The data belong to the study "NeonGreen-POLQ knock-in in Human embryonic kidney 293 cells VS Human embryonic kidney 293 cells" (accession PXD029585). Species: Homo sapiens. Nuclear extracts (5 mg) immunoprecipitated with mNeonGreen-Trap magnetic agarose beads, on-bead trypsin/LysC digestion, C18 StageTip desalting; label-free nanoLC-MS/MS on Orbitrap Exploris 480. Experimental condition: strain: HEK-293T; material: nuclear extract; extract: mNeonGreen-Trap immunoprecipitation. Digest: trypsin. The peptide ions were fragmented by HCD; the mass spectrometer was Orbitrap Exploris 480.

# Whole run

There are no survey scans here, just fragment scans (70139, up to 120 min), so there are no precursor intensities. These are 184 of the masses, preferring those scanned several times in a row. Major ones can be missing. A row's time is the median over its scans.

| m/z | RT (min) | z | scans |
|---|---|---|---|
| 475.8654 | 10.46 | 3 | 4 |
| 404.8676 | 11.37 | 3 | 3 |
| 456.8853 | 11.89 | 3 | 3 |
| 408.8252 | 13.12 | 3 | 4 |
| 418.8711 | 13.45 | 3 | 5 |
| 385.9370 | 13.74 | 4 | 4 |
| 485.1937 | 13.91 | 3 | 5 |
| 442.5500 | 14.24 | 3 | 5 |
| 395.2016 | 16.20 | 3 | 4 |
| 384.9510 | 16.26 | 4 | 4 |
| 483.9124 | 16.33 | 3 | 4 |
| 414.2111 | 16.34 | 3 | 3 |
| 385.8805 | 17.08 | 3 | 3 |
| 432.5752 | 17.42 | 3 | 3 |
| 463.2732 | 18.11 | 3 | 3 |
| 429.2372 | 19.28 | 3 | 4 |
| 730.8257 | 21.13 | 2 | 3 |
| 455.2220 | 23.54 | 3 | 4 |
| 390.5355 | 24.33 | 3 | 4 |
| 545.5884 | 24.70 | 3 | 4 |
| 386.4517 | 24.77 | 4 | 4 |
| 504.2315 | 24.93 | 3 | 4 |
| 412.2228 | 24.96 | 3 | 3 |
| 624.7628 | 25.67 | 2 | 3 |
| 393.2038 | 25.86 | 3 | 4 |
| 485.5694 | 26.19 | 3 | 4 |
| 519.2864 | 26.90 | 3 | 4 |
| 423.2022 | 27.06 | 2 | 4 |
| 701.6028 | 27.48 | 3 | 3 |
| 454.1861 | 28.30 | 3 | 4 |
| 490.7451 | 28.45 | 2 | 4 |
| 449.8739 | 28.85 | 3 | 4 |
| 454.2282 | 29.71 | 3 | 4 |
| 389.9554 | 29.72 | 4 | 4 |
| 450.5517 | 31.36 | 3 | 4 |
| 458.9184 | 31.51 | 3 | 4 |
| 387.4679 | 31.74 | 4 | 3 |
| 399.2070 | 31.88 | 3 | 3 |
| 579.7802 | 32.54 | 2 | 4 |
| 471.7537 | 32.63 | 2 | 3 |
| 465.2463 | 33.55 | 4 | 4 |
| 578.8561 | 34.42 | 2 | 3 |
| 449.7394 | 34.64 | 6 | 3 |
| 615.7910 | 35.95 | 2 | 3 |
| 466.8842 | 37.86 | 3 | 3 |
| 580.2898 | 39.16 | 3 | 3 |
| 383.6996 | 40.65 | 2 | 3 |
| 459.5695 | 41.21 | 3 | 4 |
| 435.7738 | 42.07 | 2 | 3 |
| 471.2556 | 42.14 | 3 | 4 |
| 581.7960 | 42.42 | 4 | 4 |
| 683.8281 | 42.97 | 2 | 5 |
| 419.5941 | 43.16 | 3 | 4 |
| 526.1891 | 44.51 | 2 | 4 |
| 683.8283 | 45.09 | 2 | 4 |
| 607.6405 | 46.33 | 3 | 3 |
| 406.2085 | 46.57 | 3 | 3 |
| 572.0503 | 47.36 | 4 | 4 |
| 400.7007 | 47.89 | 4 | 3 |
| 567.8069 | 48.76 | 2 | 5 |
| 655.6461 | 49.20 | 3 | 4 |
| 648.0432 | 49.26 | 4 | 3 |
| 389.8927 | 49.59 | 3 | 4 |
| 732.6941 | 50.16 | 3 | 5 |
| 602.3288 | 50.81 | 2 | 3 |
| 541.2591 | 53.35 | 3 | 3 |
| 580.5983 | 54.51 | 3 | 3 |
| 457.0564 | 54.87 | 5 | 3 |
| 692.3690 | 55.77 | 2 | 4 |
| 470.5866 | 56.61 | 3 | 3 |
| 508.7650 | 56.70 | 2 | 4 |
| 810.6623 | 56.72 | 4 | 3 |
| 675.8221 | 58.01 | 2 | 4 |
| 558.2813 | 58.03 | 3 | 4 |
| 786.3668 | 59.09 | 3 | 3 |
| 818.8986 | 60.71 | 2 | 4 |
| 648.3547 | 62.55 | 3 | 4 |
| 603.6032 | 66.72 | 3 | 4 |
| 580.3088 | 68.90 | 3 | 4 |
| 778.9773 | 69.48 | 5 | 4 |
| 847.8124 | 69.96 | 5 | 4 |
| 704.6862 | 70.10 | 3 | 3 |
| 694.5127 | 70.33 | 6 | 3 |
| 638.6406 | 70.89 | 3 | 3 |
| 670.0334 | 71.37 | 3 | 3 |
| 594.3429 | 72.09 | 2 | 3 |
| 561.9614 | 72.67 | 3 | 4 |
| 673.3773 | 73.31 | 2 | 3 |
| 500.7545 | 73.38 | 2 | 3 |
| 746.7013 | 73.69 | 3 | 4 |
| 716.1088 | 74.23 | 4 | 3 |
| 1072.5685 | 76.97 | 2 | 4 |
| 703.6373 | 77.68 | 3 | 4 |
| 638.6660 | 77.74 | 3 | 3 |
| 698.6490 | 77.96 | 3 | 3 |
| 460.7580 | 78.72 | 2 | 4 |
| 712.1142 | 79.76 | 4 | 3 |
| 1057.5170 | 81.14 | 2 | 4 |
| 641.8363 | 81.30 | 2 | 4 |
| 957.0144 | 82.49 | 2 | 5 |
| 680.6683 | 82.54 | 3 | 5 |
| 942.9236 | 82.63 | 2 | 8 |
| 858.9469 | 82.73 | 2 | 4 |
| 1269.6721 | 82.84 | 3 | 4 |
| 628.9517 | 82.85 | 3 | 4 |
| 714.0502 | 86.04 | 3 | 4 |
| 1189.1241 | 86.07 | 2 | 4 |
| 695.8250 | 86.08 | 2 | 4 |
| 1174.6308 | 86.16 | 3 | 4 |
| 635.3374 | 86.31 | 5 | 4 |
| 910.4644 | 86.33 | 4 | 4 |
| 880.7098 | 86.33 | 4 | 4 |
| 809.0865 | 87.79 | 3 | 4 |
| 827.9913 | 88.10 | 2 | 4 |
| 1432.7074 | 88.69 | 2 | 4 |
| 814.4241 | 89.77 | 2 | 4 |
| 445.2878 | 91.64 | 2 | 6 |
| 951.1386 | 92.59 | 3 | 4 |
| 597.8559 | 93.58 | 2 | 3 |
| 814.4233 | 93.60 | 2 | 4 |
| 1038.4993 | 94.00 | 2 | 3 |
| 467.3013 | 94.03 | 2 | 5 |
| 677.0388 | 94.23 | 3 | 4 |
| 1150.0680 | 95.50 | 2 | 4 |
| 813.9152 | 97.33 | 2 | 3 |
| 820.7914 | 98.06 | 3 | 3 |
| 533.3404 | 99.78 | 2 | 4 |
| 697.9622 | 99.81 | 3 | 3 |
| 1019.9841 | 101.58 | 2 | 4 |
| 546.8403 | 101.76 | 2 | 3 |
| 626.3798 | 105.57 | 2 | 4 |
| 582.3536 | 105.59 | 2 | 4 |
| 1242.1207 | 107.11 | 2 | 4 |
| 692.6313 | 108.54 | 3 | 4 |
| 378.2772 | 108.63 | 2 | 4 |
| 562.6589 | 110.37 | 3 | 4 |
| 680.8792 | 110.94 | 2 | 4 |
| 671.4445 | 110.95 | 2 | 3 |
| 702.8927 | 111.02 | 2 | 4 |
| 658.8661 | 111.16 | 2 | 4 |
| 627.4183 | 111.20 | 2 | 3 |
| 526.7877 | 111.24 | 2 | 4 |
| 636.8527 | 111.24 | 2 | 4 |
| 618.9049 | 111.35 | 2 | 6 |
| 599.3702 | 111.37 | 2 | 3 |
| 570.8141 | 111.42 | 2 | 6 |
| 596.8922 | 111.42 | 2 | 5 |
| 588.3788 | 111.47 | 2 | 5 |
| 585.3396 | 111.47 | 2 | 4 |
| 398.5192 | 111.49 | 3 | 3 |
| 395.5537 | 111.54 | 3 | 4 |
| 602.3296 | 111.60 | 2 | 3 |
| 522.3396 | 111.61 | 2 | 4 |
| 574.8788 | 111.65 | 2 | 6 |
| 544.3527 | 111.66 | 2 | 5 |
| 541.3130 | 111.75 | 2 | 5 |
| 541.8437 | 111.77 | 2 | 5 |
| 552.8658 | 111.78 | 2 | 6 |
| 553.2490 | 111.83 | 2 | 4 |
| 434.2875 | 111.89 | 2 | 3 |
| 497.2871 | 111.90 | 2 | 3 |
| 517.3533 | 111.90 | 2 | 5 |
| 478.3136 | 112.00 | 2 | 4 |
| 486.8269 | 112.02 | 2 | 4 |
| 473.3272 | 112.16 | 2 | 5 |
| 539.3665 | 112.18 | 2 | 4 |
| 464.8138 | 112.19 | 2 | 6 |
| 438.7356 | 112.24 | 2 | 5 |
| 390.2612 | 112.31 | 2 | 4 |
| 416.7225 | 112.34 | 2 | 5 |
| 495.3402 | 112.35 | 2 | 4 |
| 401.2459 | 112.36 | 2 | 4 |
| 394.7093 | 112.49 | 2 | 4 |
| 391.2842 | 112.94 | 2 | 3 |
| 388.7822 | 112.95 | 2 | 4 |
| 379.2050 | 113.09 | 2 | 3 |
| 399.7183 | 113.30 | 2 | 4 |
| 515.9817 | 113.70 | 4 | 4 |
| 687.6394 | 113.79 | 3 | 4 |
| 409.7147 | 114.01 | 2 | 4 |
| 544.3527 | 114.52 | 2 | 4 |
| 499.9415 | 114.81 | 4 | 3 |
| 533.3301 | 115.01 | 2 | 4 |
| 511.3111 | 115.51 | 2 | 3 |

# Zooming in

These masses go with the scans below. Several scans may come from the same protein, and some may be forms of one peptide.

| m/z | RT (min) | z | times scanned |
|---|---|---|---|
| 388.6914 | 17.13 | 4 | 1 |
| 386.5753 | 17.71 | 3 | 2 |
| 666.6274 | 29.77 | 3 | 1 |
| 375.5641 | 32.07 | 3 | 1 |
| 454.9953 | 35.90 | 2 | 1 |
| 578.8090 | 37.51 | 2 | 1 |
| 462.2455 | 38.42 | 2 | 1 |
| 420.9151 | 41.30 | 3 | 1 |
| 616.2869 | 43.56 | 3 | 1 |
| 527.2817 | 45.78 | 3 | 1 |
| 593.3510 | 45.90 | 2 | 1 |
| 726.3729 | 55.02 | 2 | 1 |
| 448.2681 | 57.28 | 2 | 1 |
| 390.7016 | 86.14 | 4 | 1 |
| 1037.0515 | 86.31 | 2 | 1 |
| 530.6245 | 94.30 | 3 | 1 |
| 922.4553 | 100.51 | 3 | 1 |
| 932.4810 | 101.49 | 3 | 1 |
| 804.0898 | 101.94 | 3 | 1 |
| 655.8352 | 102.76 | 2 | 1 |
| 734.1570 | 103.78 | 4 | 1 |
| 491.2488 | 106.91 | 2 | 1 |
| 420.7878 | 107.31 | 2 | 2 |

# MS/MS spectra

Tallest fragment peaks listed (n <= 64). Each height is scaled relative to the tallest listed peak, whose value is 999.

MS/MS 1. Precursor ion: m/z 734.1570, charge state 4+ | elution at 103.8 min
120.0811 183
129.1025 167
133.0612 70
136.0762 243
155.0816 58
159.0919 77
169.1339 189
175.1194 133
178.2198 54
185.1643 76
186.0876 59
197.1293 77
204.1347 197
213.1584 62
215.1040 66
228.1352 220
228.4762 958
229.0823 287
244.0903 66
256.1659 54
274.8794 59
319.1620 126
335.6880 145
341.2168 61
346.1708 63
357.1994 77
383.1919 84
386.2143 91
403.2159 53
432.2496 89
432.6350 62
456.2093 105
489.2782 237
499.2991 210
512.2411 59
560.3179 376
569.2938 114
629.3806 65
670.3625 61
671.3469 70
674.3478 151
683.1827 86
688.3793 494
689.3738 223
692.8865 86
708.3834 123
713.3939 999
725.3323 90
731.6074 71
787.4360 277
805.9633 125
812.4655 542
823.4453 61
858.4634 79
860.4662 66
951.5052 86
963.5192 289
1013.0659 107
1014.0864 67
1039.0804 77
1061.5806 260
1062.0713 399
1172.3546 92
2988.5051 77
Annotation:
| m/z | ion |
|---|---|
| 129.1025 | y1-H2O |
| 204.1347 | y2 |
| 319.1620 | y3 |
| 341.2168 | GAIV internal |
| 357.1994 | b7++ |
| 383.1919 | PVGE internal |
| 386.2143 | b4 |
| 432.2496 | y4 |
| 499.2991 | b5 |
| 674.3478 | y7 |
| 692.8865 | y14++ |
| 713.3939 | b7 |
| 787.4360 | y8 |
| 805.9633 | y16++ |
| 812.4655 | b8 |
| 858.4634 | y9 |
| 963.5192 | y19++ |
| 1013.0659 | y20++ |
| 1061.5806 | y21++ |
What it could be: {"RTGAIVDVPVGEELLGRVVDALGNAIDGK": 0.99}
From: ATP synthase F(1) complex subunit alpha, mitochondrial (ATP5F1A, P25705)

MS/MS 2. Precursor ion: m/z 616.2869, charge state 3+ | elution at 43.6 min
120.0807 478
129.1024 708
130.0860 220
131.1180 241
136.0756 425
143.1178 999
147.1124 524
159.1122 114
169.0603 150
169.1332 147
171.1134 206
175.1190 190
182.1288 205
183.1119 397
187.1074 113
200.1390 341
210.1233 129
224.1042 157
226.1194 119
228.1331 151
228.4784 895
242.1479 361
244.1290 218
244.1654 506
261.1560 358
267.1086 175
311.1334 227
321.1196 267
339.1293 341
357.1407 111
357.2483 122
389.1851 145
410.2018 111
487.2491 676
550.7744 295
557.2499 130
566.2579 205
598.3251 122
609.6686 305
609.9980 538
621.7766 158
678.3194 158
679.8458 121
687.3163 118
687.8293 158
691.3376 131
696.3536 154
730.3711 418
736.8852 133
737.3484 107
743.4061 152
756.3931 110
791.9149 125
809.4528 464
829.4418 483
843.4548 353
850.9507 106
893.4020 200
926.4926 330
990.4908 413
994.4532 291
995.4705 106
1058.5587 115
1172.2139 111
Annotation:
| m/z | ion |
|---|---|
| 120.0807 | imm F |
| 129.1024 | y1-H2O |
| 130.0860 | y1-NH3 |
| 147.1124 | y1 |
| 169.0603 | b2-H2O |
| 244.1290 | y4++ |
| 261.1560 | y2 |
| 357.1407 | b4-H2O |
| 487.2491 | y4 |
| 557.2499 | y10-H2O++ |
| 566.2579 | y10++ |
| 621.7766 | y11-H2O++ |
| 678.3194 | y12-H2O++ |
| 687.3163 | y12++ |
| 691.3376 | y6 |
| 893.4020 | y8 |
| 994.4532 | y9 |
What it could be: {"EGTSVLEHTSDGFPENK": 0.99}
From: U3 small nucleolar RNA-associated protein 15 homolog (UTP15, Q8TED0)

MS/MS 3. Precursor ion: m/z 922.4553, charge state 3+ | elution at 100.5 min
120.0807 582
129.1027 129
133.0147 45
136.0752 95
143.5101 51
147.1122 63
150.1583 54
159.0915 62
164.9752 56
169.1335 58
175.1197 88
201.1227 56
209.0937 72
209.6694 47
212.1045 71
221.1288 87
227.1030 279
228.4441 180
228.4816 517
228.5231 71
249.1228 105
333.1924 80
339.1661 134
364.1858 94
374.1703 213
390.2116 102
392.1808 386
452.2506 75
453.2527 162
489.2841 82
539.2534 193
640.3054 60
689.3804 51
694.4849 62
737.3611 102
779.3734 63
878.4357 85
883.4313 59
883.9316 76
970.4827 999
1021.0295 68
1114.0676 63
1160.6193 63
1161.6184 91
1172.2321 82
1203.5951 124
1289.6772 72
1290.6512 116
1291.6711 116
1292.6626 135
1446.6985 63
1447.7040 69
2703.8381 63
Annotation:
| m/z | ion |
|---|---|
| 120.0807 | imm F |
| 129.1027 | y1-H2O |
| 147.1122 | y1 |
| 159.0915 | imm W |
| 221.1288 | TF-CO internal |
| 227.1030 | b2-H2O |
| 249.1228 | TF internal |
| 333.1924 | y2 |
| 364.1858 | a3 |
| 374.1703 | b3-H2O |
| 390.2116 | y3 |
| 392.1808 | b3 |
| 489.2841 | y4 |
| 539.2534 | b4 |
| 640.3054 | b5 |
| 737.3611 | PPWIQD internal |
| 970.4827 | y16++ |
| 1114.0676 | y19++ |
| 1203.5951 | y10 |
| 1446.6985 | y12 |
| 1447.7040 | b12 |
What it could be: {"(ac)-TTFFTSVPPWIQDAKQEEEVGWK": 0.99}
From: Zinc finger protein PLAGL2 (PLAGL2, Q9UPG8)

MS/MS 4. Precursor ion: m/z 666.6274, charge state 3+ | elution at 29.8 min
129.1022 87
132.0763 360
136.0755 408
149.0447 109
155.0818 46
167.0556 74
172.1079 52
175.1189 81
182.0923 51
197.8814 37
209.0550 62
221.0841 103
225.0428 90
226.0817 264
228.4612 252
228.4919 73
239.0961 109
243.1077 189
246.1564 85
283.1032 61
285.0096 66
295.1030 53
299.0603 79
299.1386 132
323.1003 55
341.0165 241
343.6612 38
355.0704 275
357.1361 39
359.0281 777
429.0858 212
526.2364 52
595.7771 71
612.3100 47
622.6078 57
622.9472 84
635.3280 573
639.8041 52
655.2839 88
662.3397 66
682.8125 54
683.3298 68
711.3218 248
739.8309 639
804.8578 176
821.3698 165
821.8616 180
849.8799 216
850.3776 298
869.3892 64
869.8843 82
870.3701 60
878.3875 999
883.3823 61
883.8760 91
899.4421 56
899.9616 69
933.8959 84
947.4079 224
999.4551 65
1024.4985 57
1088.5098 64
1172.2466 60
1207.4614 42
Annotation:
| m/z | ion |
|---|---|
| 136.0755 | imm Y |
| 226.0817 | b2-NH3 |
| 243.1077 | b2 |
| 283.1032 | b3-NH3 |
| 595.7771 | y11++ |
| 662.3397 | y6-NH3 |
| 682.8125 | y13++ |
| 711.3218 | y14++ |
| 739.8309 | y15++ |
| 821.3698 | y16++ |
| 849.8799 | y17++ |
| 850.3776 | y17++ 13C |
| 869.3892 | y18-H2O++ |
| 869.8843 | y18-NH3++ |
| 878.3875 | y18++ |
| 933.8959 | y19-NH3++ |
| 999.4551 | y9-NH3 |
What it could be: {"NQGGYGGSSSSSSYGSGRRF": 0.90}
From: Heterogeneous nuclear ribonucleoprotein A1 (HNRNPA1, P09651) (or a close relative)

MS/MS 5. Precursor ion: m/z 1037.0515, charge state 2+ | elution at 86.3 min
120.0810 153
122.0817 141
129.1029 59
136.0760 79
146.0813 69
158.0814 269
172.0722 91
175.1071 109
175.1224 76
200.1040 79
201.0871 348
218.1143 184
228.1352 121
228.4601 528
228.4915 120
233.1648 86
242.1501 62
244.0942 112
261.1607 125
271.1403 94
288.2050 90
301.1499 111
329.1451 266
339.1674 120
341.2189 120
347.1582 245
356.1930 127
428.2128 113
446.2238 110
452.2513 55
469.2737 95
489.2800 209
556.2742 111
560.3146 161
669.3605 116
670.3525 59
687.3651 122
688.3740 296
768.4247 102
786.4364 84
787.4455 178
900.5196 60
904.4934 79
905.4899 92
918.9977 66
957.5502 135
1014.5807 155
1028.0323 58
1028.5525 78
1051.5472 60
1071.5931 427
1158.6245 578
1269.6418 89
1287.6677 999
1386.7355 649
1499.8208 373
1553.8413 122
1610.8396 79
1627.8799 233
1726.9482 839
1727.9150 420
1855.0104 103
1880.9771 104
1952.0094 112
Annotation: no assignments
What it could be: no peptide assigned

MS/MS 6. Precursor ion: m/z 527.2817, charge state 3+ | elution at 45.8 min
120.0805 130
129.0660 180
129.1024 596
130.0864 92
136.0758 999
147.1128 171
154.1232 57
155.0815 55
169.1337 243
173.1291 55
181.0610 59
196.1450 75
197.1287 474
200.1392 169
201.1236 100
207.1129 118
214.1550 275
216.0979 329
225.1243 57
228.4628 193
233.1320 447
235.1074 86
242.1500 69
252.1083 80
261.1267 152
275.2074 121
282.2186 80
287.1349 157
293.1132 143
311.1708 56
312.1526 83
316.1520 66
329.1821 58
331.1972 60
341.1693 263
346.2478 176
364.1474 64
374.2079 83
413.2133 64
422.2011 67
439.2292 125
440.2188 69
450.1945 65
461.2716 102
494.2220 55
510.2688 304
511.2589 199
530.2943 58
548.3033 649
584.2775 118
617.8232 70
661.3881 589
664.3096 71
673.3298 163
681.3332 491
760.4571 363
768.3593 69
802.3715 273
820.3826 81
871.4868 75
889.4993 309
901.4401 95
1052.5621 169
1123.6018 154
Annotation:
| m/z | ion |
|---|---|
| 129.1024 | y1-H2O |
| 130.0864 | y1-NH3 |
| 136.0758 | imm Y |
| 147.1128 | y1 |
| 173.1291 | IS-CO internal |
| 200.1392 | AK internal |
| 201.1236 | IS internal |
| 207.1129 | AY-CO internal |
| 214.1550 | a2 |
| 216.0979 | SQ internal |
| 225.1243 | b2-NH3 |
| 235.1074 | AY internal |
| 242.1500 | b2 |
| 275.2074 | y2 |
| 287.1349 | SQA internal |
| 293.1132 | YE internal |
| 311.1708 | b3-H2O |
| 312.1526 | b3-NH3 |
| 316.1520 | LSD internal |
| 329.1821 | b3 |
| 331.1972 | y6++ |
| 346.2478 | y3 |
| 364.1474 | AYE internal |
| 439.2292 | b4-H2O |
| 440.2188 | b4-NH3 |
| 461.2716 | y4 |
| 510.2688 | b5-H2O |
| 530.2943 | y5-H2O |
| 548.3033 | y5 |
| 617.8232 | y11-NH3++ |
| 661.3881 | y6 |
| 673.3298 | b6-H2O |
| 760.4571 | y7 |
| 802.3715 | b7-H2O |
| 820.3826 | b7 |
| 871.4868 | y8-H2O |
| 889.4993 | y8 |
| 901.4401 | b8-H2O |
| 1052.5621 | y9 |
| 1123.6018 | y10 |
What it could be: {"QISQAYEVLSDAKK": 0.99}
From: DnaJ homolog subfamily A member 1 (DNAJA1, P31689)

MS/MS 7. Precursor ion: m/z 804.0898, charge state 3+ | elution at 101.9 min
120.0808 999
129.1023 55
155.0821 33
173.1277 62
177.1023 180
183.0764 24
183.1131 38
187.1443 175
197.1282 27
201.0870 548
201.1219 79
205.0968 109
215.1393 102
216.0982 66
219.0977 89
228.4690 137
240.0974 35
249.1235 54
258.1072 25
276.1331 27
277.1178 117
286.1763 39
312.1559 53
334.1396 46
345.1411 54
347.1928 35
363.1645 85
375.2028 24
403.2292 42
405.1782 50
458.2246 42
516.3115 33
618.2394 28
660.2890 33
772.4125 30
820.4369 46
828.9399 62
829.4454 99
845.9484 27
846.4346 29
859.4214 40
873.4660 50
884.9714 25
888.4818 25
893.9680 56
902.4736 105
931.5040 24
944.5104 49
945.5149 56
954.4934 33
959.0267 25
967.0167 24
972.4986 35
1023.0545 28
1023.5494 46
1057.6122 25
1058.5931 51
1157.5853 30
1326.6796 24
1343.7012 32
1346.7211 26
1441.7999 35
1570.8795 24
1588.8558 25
Annotation:
| m/z | ion |
|---|---|
| 120.0808 | imm F |
| 173.1277 | a2 |
| 177.1023 | GF-CO internal |
| 183.1131 | b2-H2O |
| 201.0870 | y2-H2O |
| 201.1219 | b2 |
| 205.0968 | GF internal |
| 216.0982 | QS internal |
| 219.0977 | y2 |
| 240.0974 | EQ-H2O internal |
| 249.1235 | FE-CO internal |
| 258.1072 | EQ internal |
| 276.1331 | AGF internal |
| 277.1178 | FE internal |
| 312.1559 | b3-H2O |
| 334.1396 | GFE internal |
| 345.1411 | SEQ internal |
| 363.1645 | TNF internal |
| 375.2028 | NFL internal |
| 405.1782 | y4-H2O |
| 458.2246 | b4 |
| 660.2890 | b6 |
| 820.4369 | b15-NH3++ |
| 828.9399 | b15++ |
| 829.4454 | b15++ 13C |
| 859.4214 | b8 |
| 893.9680 | b16-NH3++ |
| 902.4736 | b16++ |
| 944.5104 | a9 |
| 945.5149 | a9 13C |
| 954.4934 | b9-H2O |
| 959.0267 | b17++ |
| 972.4986 | b9 |
| 1023.0545 | b19++ |
| 1023.5494 | b19++ 13C |
| 1441.7999 | b13 |
What it could be: {"ISEQSDAKLKEIVTNFLAGFEA": 0.99}
From: ATP synthase F(1) complex subunit alpha, mitochondrial (ATP5F1A, P25705)

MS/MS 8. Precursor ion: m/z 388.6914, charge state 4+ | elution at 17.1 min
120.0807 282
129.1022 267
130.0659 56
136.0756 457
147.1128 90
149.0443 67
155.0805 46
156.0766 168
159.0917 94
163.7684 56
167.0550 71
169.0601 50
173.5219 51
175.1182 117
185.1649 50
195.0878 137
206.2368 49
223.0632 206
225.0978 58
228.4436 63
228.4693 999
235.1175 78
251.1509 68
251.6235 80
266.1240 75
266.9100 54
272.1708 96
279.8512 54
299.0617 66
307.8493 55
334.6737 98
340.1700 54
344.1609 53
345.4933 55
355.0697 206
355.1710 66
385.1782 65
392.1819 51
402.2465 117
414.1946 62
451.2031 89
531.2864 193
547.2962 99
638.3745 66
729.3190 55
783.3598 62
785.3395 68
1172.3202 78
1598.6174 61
Annotation:
| m/z | ion |
|---|---|
| 156.0766 | b4+++ |
| 175.1182 | y1 |
| 195.0878 | b2 |
| 225.0978 | b4-NH3++ |
| 334.6737 | y5++ |
| 340.1700 | y11++++ |
| 402.2465 | y3 |
| 531.2864 | y4 |
| 785.3395 | b7 |
What it could be: {"GHRDTSMVHELNR": 0.99}
From: Protein transport protein Sec61 subunit alpha isoform 2 (SEC61A2, Q9H9S3)

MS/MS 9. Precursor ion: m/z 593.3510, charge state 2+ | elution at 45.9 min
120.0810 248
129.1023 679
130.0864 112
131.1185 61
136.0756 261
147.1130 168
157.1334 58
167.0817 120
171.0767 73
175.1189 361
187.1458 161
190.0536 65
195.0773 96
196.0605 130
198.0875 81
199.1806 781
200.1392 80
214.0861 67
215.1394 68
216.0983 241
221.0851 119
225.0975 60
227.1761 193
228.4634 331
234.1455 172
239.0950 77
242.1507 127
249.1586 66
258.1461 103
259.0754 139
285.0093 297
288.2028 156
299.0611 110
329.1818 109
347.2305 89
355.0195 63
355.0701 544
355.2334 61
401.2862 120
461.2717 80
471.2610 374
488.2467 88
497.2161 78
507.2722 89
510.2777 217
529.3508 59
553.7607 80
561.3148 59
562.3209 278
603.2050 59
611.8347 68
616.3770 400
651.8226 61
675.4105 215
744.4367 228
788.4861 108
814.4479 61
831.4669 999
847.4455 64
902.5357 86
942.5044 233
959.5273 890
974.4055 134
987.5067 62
Annotation:
| m/z | ion |
|---|---|
| 175.1189 | y1 |
| 198.0875 | QS-H2O internal |
| 199.1806 | a2 |
| 216.0983 | QS internal |
| 227.1761 | b2 |
| 242.1507 | LQ internal |
| 288.2028 | y2 |
| 329.1818 | LQS internal |
| 355.2334 | b3 |
| 401.2862 | y3 |
| 471.2610 | y8-H2O++ |
| 529.3508 | y4 |
| 616.3770 | y5 |
| 744.4367 | y6 |
| 814.4479 | y7-NH3 |
| 831.4669 | y7 |
| 942.5044 | y8-NH3 |
| 959.5273 | y8 |
What it could be: {"LLQSQSQLLR": 0.99}
From: Enkurin domain-containing protein 1 (ENKD1, Q9H0I2)
Looks chimeric with: EM(ox)TNEEKNIITNLSK/3 at m/z 593.96, with y1 147.1130, y2 234.1455, y3 347.2305, y4 461.2717, y5 562.3209, y7 788.4861, y8 902.5357

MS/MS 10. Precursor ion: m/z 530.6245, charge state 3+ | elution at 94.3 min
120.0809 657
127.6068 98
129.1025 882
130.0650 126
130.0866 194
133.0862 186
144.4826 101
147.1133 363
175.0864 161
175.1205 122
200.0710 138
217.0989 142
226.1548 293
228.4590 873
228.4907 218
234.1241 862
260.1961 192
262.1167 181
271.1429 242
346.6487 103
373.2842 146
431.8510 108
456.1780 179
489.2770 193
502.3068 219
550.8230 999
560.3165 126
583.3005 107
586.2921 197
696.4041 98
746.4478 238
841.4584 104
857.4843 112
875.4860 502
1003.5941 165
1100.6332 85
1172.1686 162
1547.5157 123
Annotation:
| m/z | ion |
|---|---|
| 120.0809 | imm F |
| 129.1025 | y1-H2O |
| 130.0866 | y1-NH3 |
| 147.1133 | y1 |
| 226.1548 | PK internal |
| 234.1241 | a2 |
| 260.1961 | y2 |
| 262.1167 | b2 |
| 373.2842 | y3 |
| 550.8230 | y9++ |
| 746.4478 | y6 |
| 857.4843 | y7-H2O |
| 875.4860 | y7 |
| 1003.5941 | y8 |
| 1100.6332 | y9 |
What it could be: {"NFLDPKELMELLK": 0.99}
From: Lymphoid-specific helicase (HELLS, Q9NRZ9)

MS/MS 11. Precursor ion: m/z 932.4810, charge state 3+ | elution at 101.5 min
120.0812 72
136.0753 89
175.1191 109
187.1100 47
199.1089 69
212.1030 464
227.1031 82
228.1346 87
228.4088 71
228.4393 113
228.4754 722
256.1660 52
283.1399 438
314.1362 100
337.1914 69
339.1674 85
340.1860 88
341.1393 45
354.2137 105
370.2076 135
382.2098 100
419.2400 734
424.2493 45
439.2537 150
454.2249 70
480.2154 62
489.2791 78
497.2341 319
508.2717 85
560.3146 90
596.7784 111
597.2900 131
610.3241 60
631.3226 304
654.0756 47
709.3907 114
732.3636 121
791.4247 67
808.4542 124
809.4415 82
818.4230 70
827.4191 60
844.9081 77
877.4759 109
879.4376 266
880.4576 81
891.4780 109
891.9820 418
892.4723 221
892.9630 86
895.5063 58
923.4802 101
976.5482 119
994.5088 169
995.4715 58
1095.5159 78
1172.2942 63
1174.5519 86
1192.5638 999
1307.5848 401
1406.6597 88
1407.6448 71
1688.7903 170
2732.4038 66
Annotation:
| m/z | ion |
|---|---|
| 120.0812 | imm F |
| 175.1191 | y1 |
| 199.1089 | PT internal |
| 212.1030 | NP internal |
| 227.1031 | PE internal |
| 228.1346 | LN internal |
| 256.1660 | b3 |
| 283.1399 | PNA internal |
| 314.1362 | DPT internal |
| 340.1860 | PEI internal |
| 370.2076 | b4 |
| 382.2098 | PNAV internal |
| 419.2400 | y3 |
| 439.2537 | PEIV internal |
| 497.2341 | PNAVD internal |
| 596.7784 | y10++ |
| 631.3226 | y5 |
| 709.3907 | b7 |
| 732.3636 | y6 |
| 791.4247 | b8-NH3 |
| 808.4542 | b8 |
| 844.9081 | y15++ |
| 877.4759 | b9-H2O |
| 879.4376 | y7 |
| 976.5482 | b10-H2O |
| 994.5088 | y18++ |
| 1095.5159 | y9 |
| 1174.5519 | y10-H2O |
| 1192.5638 | y10 |
| 1307.5848 | y11 |
| 1406.6597 | y12 |
| 1688.7903 | y15 |
What it could be: {"AALNPEIVSVIPNAVDPTDFTPDPFR": 0.99}
From: Phosphatidylinositol N-acetylglucosaminyltransferase subunit A (PIGA, P37287)

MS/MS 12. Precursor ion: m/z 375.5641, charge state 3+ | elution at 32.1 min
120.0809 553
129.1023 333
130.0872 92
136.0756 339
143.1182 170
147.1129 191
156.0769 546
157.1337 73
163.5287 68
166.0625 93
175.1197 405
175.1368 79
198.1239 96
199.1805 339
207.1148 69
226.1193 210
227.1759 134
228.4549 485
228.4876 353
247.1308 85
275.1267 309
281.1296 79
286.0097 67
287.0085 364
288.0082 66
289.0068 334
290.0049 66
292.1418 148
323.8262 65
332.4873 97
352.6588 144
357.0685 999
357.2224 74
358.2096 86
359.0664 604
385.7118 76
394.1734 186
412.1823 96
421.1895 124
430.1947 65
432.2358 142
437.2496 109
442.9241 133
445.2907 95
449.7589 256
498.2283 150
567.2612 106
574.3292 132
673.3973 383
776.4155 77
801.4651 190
Annotation:
| m/z | ion |
|---|---|
| 129.1023 | y1-H2O |
| 130.0872 | y1-NH3 |
| 147.1129 | y1 |
| 199.1805 | a2 |
| 227.1759 | b2 |
| 357.2224 | y3-NH3 |
| 445.2907 | y4 |
| 449.7589 | y8++ |
| 574.3292 | y5 |
| 673.3973 | y6 |
| 801.4651 | y7 |
What it could be: {"LLPQVEAARK": 0.95}
From: Centrosomal AT-AC splicing factor (CENATAC, Q86UT8)

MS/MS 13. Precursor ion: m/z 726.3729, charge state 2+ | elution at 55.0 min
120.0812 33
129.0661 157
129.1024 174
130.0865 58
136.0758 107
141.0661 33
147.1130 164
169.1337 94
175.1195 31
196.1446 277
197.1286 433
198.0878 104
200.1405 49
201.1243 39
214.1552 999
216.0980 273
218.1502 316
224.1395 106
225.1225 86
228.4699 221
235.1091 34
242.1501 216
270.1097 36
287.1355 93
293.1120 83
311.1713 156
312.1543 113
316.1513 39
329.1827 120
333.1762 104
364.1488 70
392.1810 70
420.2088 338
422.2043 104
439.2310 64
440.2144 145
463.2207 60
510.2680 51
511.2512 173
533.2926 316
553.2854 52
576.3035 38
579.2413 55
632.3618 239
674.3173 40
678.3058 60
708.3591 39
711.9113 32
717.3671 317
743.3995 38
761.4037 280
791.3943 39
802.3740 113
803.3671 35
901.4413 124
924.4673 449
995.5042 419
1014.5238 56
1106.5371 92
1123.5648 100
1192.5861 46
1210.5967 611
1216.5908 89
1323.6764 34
Against scan 6, this peptide measures about 128.09 Da lighter. Recurring here: that scan's b2, b3 and y1. Moved by the same mass: scan 6's y3 to 218.1502 (y2 here), y4 to 333.1762 (y3 here), y5 to 420.2088 (y4 here), y6 to 533.2926 (y5 here), y7 to 632.3618 (y6 here).
Annotation:
| m/z | ion |
|---|---|
| 129.1024 | y1-H2O |
| 130.0865 | y1-NH3 |
| 136.0758 | imm Y |
| 147.1130 | y1 |
| 198.0878 | SQ-H2O internal |
| 200.1405 | y2-H2O |
| 201.1243 | y2-NH3 |
| 214.1552 | a2 |
| 216.0980 | SQ internal |
| 218.1502 | y2 |
| 224.1395 | b2-H2O |
| 225.1225 | b2-NH3 |
| 235.1091 | AY internal |
| 242.1501 | b2 |
| 287.1355 | SQA internal |
| 293.1120 | YE internal |
| 311.1713 | b3-H2O |
| 312.1543 | b3-NH3 |
| 316.1513 | y3-NH3 |
| 329.1827 | b3 |
| 333.1762 | y3 |
| 364.1488 | AYE internal |
| 392.1810 | YEV internal |
| 420.2088 | y4 |
| 439.2310 | b4-H2O |
| 440.2144 | b4-NH3 |
| 463.2207 | AYEV internal |
| 510.2680 | b5-H2O |
| 511.2512 | b5-NH3 |
| 533.2926 | y5 |
| 553.2854 | y10-H2O++ |
| 632.3618 | y6 |
| 674.3173 | b6-NH3 |
| 717.3671 | parent-H2O++ |
| 743.3995 | y7-H2O |
| 761.4037 | y7 |
| 802.3740 | b7-H2O |
| 901.4413 | b8-H2O |
| 924.4673 | y8 |
| 995.5042 | y9 |
| 1014.5238 | b9-H2O |
| 1106.5371 | y10-NH3 |
| 1123.5648 | y10 |
| 1192.5861 | y11-H2O |
| 1210.5967 | y11 |
| 1216.5908 | b11-H2O |
| 1323.6764 | y12 |
What it could be: {"QISQAYEVLSDAK": 0.99}
From: DnaJ homolog subfamily A member 1 (DNAJA1, P31689)

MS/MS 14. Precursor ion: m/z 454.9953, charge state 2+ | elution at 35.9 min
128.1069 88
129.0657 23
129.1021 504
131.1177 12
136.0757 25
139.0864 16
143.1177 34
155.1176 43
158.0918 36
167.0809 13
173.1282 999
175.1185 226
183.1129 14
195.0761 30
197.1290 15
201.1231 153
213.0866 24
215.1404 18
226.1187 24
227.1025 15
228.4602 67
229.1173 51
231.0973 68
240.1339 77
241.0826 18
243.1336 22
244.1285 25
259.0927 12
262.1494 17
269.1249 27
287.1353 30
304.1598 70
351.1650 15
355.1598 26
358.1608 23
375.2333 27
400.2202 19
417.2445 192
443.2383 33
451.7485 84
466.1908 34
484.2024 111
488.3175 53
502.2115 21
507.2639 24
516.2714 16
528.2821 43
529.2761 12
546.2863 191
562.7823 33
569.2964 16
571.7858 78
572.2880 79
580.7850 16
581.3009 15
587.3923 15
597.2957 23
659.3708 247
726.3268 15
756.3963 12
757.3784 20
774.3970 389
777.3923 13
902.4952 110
Annotation: no assignments
What it could be: unassigned
Part of the spectrum fits: TVEEKDLEIER/3 at m/z 454.24, with y1 175.1185, b2 201.1231, y2 304.1598, y3 417.2445, y4 546.2863, y5 659.3708, y6 774.3970, y7 902.4952

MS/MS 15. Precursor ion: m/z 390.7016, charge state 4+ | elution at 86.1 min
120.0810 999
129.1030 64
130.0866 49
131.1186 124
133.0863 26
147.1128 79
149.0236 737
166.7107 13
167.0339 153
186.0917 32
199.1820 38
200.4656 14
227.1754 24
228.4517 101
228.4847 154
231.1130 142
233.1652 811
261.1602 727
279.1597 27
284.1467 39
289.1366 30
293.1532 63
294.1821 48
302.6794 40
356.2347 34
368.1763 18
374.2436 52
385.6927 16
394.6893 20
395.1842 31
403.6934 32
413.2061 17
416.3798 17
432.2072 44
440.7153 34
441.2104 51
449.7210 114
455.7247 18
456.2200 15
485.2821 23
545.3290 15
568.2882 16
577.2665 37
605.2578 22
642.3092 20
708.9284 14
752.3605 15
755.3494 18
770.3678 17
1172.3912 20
Annotation: no assignments
What it could be: unidentified

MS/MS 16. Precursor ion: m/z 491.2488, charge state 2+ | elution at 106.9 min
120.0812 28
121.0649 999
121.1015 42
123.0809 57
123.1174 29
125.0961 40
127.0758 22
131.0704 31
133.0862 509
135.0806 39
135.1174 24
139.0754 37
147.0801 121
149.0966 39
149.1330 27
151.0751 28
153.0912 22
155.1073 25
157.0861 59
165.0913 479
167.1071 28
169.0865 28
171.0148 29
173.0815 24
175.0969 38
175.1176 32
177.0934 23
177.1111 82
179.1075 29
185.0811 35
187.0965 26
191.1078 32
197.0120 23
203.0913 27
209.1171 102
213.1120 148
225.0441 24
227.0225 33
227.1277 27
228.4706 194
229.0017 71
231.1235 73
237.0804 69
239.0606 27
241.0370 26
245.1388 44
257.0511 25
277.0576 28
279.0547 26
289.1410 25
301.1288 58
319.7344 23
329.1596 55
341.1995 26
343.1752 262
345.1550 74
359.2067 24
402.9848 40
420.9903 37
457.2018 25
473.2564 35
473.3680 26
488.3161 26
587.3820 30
Annotation: no assignments
What it could be: unidentified

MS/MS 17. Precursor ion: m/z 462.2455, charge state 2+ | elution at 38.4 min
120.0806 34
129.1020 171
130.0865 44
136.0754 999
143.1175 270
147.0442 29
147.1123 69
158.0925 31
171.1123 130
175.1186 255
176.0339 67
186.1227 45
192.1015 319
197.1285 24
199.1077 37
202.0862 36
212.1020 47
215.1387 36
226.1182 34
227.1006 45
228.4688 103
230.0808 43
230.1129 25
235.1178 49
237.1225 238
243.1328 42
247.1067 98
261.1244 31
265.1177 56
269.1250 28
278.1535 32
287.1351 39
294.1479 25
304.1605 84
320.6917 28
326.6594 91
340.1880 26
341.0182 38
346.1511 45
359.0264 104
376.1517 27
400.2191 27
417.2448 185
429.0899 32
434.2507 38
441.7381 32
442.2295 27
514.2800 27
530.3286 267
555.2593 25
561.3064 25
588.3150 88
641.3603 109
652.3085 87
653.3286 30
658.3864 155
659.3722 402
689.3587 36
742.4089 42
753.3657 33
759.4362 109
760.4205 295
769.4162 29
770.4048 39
Annotation:
| m/z | ion |
|---|---|
| 136.0754 | imm Y |
| 158.0925 | y1-NH3 |
| 175.1186 | y1 |
| 215.1387 | EL-CO internal |
| 237.1225 | a2 |
| 243.1328 | EL internal |
| 247.1067 | b2-H2O |
| 265.1177 | b2 |
| 376.1517 | b3-H2O |
| 530.3286 | y4 |
| 641.3603 | y5-H2O |
| 659.3722 | y5 |
| 742.4089 | y6-H2O |
| 760.4205 | y6 |
What it could be: {"YTEELLR": 0.90}
From: Interferon regulatory factor 7 (IRF7, Q92985)

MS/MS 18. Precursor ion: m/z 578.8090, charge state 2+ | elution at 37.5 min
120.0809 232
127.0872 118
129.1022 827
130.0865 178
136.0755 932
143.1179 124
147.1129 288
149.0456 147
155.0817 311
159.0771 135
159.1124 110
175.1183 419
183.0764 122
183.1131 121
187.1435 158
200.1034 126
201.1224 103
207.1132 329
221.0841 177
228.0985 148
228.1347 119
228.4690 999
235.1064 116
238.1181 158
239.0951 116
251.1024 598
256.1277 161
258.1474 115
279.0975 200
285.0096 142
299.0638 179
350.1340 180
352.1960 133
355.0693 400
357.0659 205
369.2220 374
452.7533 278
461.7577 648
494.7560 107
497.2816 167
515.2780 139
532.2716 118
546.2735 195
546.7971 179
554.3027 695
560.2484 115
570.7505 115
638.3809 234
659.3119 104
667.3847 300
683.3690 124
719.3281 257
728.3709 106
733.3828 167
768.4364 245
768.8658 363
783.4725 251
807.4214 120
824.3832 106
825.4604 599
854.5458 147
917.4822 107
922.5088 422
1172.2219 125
Annotation:
| m/z | ion |
|---|---|
| 136.0755 | imm Y |
| 175.1183 | y1 |
| 207.1132 | a2 |
| 235.1064 | b2 |
| 238.1181 | PGT-H2O internal |
| 256.1277 | PGT internal |
| 352.1960 | y3-NH3 |
| 369.2220 | y3 |
| 452.7533 | y9-H2O++ |
| 461.7577 | y9++ |
| 497.2816 | y4 |
| 554.3027 | y5 |
| 667.3847 | y6 |
| 768.4364 | y7 |
| 825.4604 | y8 |
| 922.5088 | y9 |
What it could be: {"YAPGTLGQPPR": 0.99}
From: Homeobox protein Hox-A9 (HOXA9, P31269)

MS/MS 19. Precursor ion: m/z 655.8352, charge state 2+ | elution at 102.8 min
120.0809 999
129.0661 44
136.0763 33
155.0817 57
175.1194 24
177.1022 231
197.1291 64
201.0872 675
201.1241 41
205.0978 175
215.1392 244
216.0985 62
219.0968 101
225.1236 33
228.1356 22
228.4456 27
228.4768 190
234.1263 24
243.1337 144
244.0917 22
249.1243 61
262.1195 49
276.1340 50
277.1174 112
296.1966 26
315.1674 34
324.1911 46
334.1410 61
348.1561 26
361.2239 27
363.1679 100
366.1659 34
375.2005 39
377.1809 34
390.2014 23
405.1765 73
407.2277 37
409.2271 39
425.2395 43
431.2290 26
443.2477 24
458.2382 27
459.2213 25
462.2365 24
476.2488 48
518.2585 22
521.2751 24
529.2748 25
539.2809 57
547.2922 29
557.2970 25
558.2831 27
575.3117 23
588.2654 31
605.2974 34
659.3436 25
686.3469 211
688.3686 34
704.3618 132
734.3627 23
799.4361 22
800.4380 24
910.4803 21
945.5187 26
Annotation:
| m/z | ion |
|---|---|
| 120.0809 | imm F |
| 129.0661 | AG internal |
| 177.1022 | GF-CO internal |
| 201.0872 | y2-H2O |
| 201.1241 | VT internal |
| 205.0978 | GF internal |
| 215.1392 | a2 |
| 216.0985 | TN internal |
| 219.0968 | y2 |
| 225.1236 | b2-H2O |
| 243.1337 | b2 |
| 249.1243 | FE-CO internal |
| 262.1195 | NF internal |
| 276.1340 | AGF internal |
| 277.1174 | FE internal |
| 315.1674 | VTN internal |
| 324.1911 | b3-H2O |
| 334.1410 | GFE internal |
| 348.1561 | y3-H2O |
| 363.1679 | TNF internal |
| 366.1659 | y3 |
| 375.2005 | NFL internal |
| 405.1765 | y4-H2O |
| 425.2395 | b4-H2O |
| 443.2477 | b4 |
| 462.2365 | VTNF internal |
| 476.2488 | TNFL internal |
| 539.2809 | b5-H2O |
| 557.2970 | b5 |
| 686.3469 | b6-H2O |
| 704.3618 | b6 |
| 799.4361 | b7-H2O |
| 945.5187 | b9 |
What it could be: {"EIVTNFLAGFEA": 0.99}
From: ATP synthase F(1) complex subunit alpha, mitochondrial (ATP5F1A, P25705)

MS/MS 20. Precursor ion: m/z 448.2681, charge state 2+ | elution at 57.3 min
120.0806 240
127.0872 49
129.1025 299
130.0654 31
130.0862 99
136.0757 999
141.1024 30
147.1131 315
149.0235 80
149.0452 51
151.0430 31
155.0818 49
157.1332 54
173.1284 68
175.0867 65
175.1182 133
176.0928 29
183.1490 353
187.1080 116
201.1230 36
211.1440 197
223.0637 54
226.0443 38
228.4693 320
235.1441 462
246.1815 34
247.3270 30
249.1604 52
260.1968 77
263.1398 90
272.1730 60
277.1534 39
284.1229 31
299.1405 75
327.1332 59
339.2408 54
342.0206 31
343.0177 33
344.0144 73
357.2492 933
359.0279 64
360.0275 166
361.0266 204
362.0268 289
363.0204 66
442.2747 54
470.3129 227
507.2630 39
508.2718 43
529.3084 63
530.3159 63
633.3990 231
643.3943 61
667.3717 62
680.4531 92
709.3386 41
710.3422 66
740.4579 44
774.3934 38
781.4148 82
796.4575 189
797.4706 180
Annotation:
| m/z | ion |
|---|---|
| 129.1025 | y1-H2O |
| 130.0862 | y1-NH3 |
| 136.0757 | imm Y |
| 147.1131 | y1 |
| 183.1490 | LP-CO internal |
| 211.1440 | LP internal |
| 235.1441 | a2 |
| 249.1604 | YL-CO internal |
| 260.1968 | y2 |
| 263.1398 | b2 |
| 277.1534 | YL internal |
| 299.1405 | YY-CO internal |
| 327.1332 | YY internal |
| 339.2408 | y3-H2O |
| 357.2492 | y3 |
| 633.3990 | y5 |
| 796.4575 | y6 |
What it could be: {"VYYLPLK": 0.95}
From: Phosphatidylinositol N-acetylglucosaminyltransferase subunit A (PIGA, P37287)

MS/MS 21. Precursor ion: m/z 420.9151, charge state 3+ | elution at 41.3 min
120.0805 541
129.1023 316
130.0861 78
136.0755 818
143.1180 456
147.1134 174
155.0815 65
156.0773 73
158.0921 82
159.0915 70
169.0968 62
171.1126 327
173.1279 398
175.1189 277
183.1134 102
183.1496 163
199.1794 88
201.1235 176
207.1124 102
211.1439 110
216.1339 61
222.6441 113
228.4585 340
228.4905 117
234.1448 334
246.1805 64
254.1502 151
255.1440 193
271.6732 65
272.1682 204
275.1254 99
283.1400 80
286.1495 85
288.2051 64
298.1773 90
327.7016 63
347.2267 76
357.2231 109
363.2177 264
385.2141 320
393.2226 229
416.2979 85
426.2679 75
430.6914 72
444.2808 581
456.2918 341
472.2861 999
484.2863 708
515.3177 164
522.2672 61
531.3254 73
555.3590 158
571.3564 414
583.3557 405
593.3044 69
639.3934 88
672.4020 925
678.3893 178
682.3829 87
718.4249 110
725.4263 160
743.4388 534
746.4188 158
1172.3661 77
Annotation:
| m/z | ion |
|---|---|
| 129.1023 | y1-H2O |
| 130.0861 | y1-NH3 |
| 136.0755 | imm Y |
| 147.1134 | y1 |
| 216.1339 | y2-H2O |
| 222.6441 | y4++ |
| 234.1448 | y2 |
| 286.1495 | b2 |
| 298.1773 | PLS internal |
| 347.2267 | y3 |
| 357.2231 | a3 |
| 385.2141 | b3 |
| 426.2679 | y4-H2O |
| 444.2808 | y4 |
| 456.2918 | a4 |
| 484.2863 | b4 |
| 515.3177 | y5 |
| 555.3590 | a5 |
| 583.3557 | b5 |
| 718.4249 | a6 |
| 746.4188 | b6 |
What it could be: {"REVVVYAPLSK": 0.99}
From: Lymphoid-specific helicase (HELLS, Q9NRZ9)
Looks chimeric with: VATVSLPR/2 at m/z 421.76, with b2 171.1126, y1 175.1189, y4 472.2861, y5 571.3564, y6 672.4020, y7 743.4388

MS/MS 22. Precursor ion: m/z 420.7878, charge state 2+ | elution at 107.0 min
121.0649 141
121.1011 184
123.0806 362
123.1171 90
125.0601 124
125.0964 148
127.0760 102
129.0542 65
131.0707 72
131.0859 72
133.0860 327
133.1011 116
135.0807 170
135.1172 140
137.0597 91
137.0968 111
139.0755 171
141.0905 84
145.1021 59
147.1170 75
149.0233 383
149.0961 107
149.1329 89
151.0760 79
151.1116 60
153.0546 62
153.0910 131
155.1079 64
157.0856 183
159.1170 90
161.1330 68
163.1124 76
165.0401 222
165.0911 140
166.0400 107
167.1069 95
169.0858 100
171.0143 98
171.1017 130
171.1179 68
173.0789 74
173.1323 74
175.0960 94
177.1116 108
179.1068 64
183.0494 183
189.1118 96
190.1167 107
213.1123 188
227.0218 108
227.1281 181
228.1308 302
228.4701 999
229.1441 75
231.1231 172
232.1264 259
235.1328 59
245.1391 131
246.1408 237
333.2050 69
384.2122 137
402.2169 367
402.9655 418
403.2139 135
Annotation: no assignments
What it could be: no confident match

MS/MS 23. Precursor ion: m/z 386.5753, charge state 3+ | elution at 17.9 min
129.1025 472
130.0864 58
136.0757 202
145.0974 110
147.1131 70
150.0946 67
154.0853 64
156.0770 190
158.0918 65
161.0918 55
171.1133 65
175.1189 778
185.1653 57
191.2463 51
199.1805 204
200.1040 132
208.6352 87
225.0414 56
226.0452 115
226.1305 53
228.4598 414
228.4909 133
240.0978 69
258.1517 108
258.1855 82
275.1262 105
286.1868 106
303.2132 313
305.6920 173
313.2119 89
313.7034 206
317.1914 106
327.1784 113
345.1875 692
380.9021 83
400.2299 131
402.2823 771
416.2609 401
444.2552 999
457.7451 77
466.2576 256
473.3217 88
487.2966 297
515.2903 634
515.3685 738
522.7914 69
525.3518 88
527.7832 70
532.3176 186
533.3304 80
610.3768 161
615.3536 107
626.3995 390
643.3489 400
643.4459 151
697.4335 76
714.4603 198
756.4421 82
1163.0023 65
Annotation:
| m/z | ion |
|---|---|
| 158.0918 | y1-NH3 |
| 171.1133 | VA internal |
| 175.1189 | y1 |
| 200.1040 | AQ internal |
| 226.1305 | b2-H2O |
| 258.1517 | b5++ |
| 258.1855 | y4++ |
| 286.1868 | y2-NH3 |
| 303.2132 | y2 |
| 313.7034 | y5-NH3++ |
| 317.1914 | a3 |
| 327.1784 | b3-H2O |
| 345.1875 | b3 |
| 380.9021 | parent-NH3+++ |
| 402.2823 | y3 |
| 416.2609 | a4 |
| 444.2552 | b4 |
| 487.2966 | a5 |
| 515.2903 | b5 |
| 515.3685 | y4 |
| 615.3536 | a6 |
| 626.3995 | y5-NH3 |
| 643.3489 | b6 |
| 697.4335 | y6-NH3 |
| 714.4603 | y6 |
| 756.4421 | b7 |
What it could be: {"RSTVAQLVKR": 0.99}
From: ATP synthase F(1) complex subunit alpha, mitochondrial (ATP5F1A, P25705)

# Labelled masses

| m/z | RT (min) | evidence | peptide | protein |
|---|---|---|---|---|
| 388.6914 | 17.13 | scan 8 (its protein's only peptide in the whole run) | GHRDTSMVHELNR | SEC61A2 (rests on one peptide) |
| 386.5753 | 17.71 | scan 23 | RSTVAQLVKR | ATP5F1A |
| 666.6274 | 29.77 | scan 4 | NQGGYGGSSSSSSYGSGRRF | HNRNPA1 (or a close relative) |
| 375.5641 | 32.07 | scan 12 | LLPQVEAARK | CENATAC |
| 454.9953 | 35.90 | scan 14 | unknown | - |
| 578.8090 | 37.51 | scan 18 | YAPGTLGQPPR | HOXA9 |
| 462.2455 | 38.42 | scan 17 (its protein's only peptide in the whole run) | YTEELLR | IRF7 (rests on one peptide) |
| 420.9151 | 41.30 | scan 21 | REVVVYAPLSK | HELLS |
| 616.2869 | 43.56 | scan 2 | EGTSVLEHTSDGFPENK | UTP15 |
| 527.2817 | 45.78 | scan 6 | QISQAYEVLSDAKK | DNAJA1 |
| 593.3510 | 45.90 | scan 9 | LLQSQSQLLR | ENKD1 |
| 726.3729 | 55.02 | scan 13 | QISQAYEVLSDAK | DNAJA1 |
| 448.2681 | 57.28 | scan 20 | VYYLPLK | PIGA |
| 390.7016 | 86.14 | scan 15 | unknown | - |
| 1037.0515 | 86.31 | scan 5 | unknown | - |
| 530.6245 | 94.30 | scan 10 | NFLDPKELMELLK | HELLS |
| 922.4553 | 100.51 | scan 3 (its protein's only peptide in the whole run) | (ac)-TTFFTSVPPWIQDAKQEEEVGWK | PLAGL2 (rests on one peptide) |
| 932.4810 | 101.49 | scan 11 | AALNPEIVSVIPNAVDPTDFTPDPFR | PIGA |
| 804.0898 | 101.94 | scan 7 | ISEQSDAKLKEIVTNFLAGFEA | ATP5F1A |
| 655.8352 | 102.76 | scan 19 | EIVTNFLAGFEA | ATP5F1A |
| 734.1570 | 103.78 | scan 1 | RTGAIVDVPVGEELLGRVVDALGNAIDGK | ATP5F1A |
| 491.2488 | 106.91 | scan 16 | unknown | - |
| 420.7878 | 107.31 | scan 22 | unknown | - |

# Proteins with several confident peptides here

- Scans 1, 7, 19 and 23: 4 peptides of ATP synthase F(1) complex subunit alpha, mitochondrial (ATP5F1A, P25705). These scans cover residues 133-161, 253-262 and 532-553 of its 553 residues.
- Scans 6 and 13: 2 peptides of DnaJ homolog subfamily A member 1 (DNAJA1, P31689). These scans cover residues 47-60 of its 397 residues.
- Scans 10 and 21: 2 peptides of Lymphoid-specific helicase (HELLS, Q9NRZ9). These scans cover residues 464-474 and 764-776 of its 838 residues.
- Scans 11 and 20: 2 peptides of Phosphatidylinositol N-acetylglucosaminyltransferase subunit A (PIGA, P37287). These scans cover residues 89-95 and 196-221 of its 484 residues.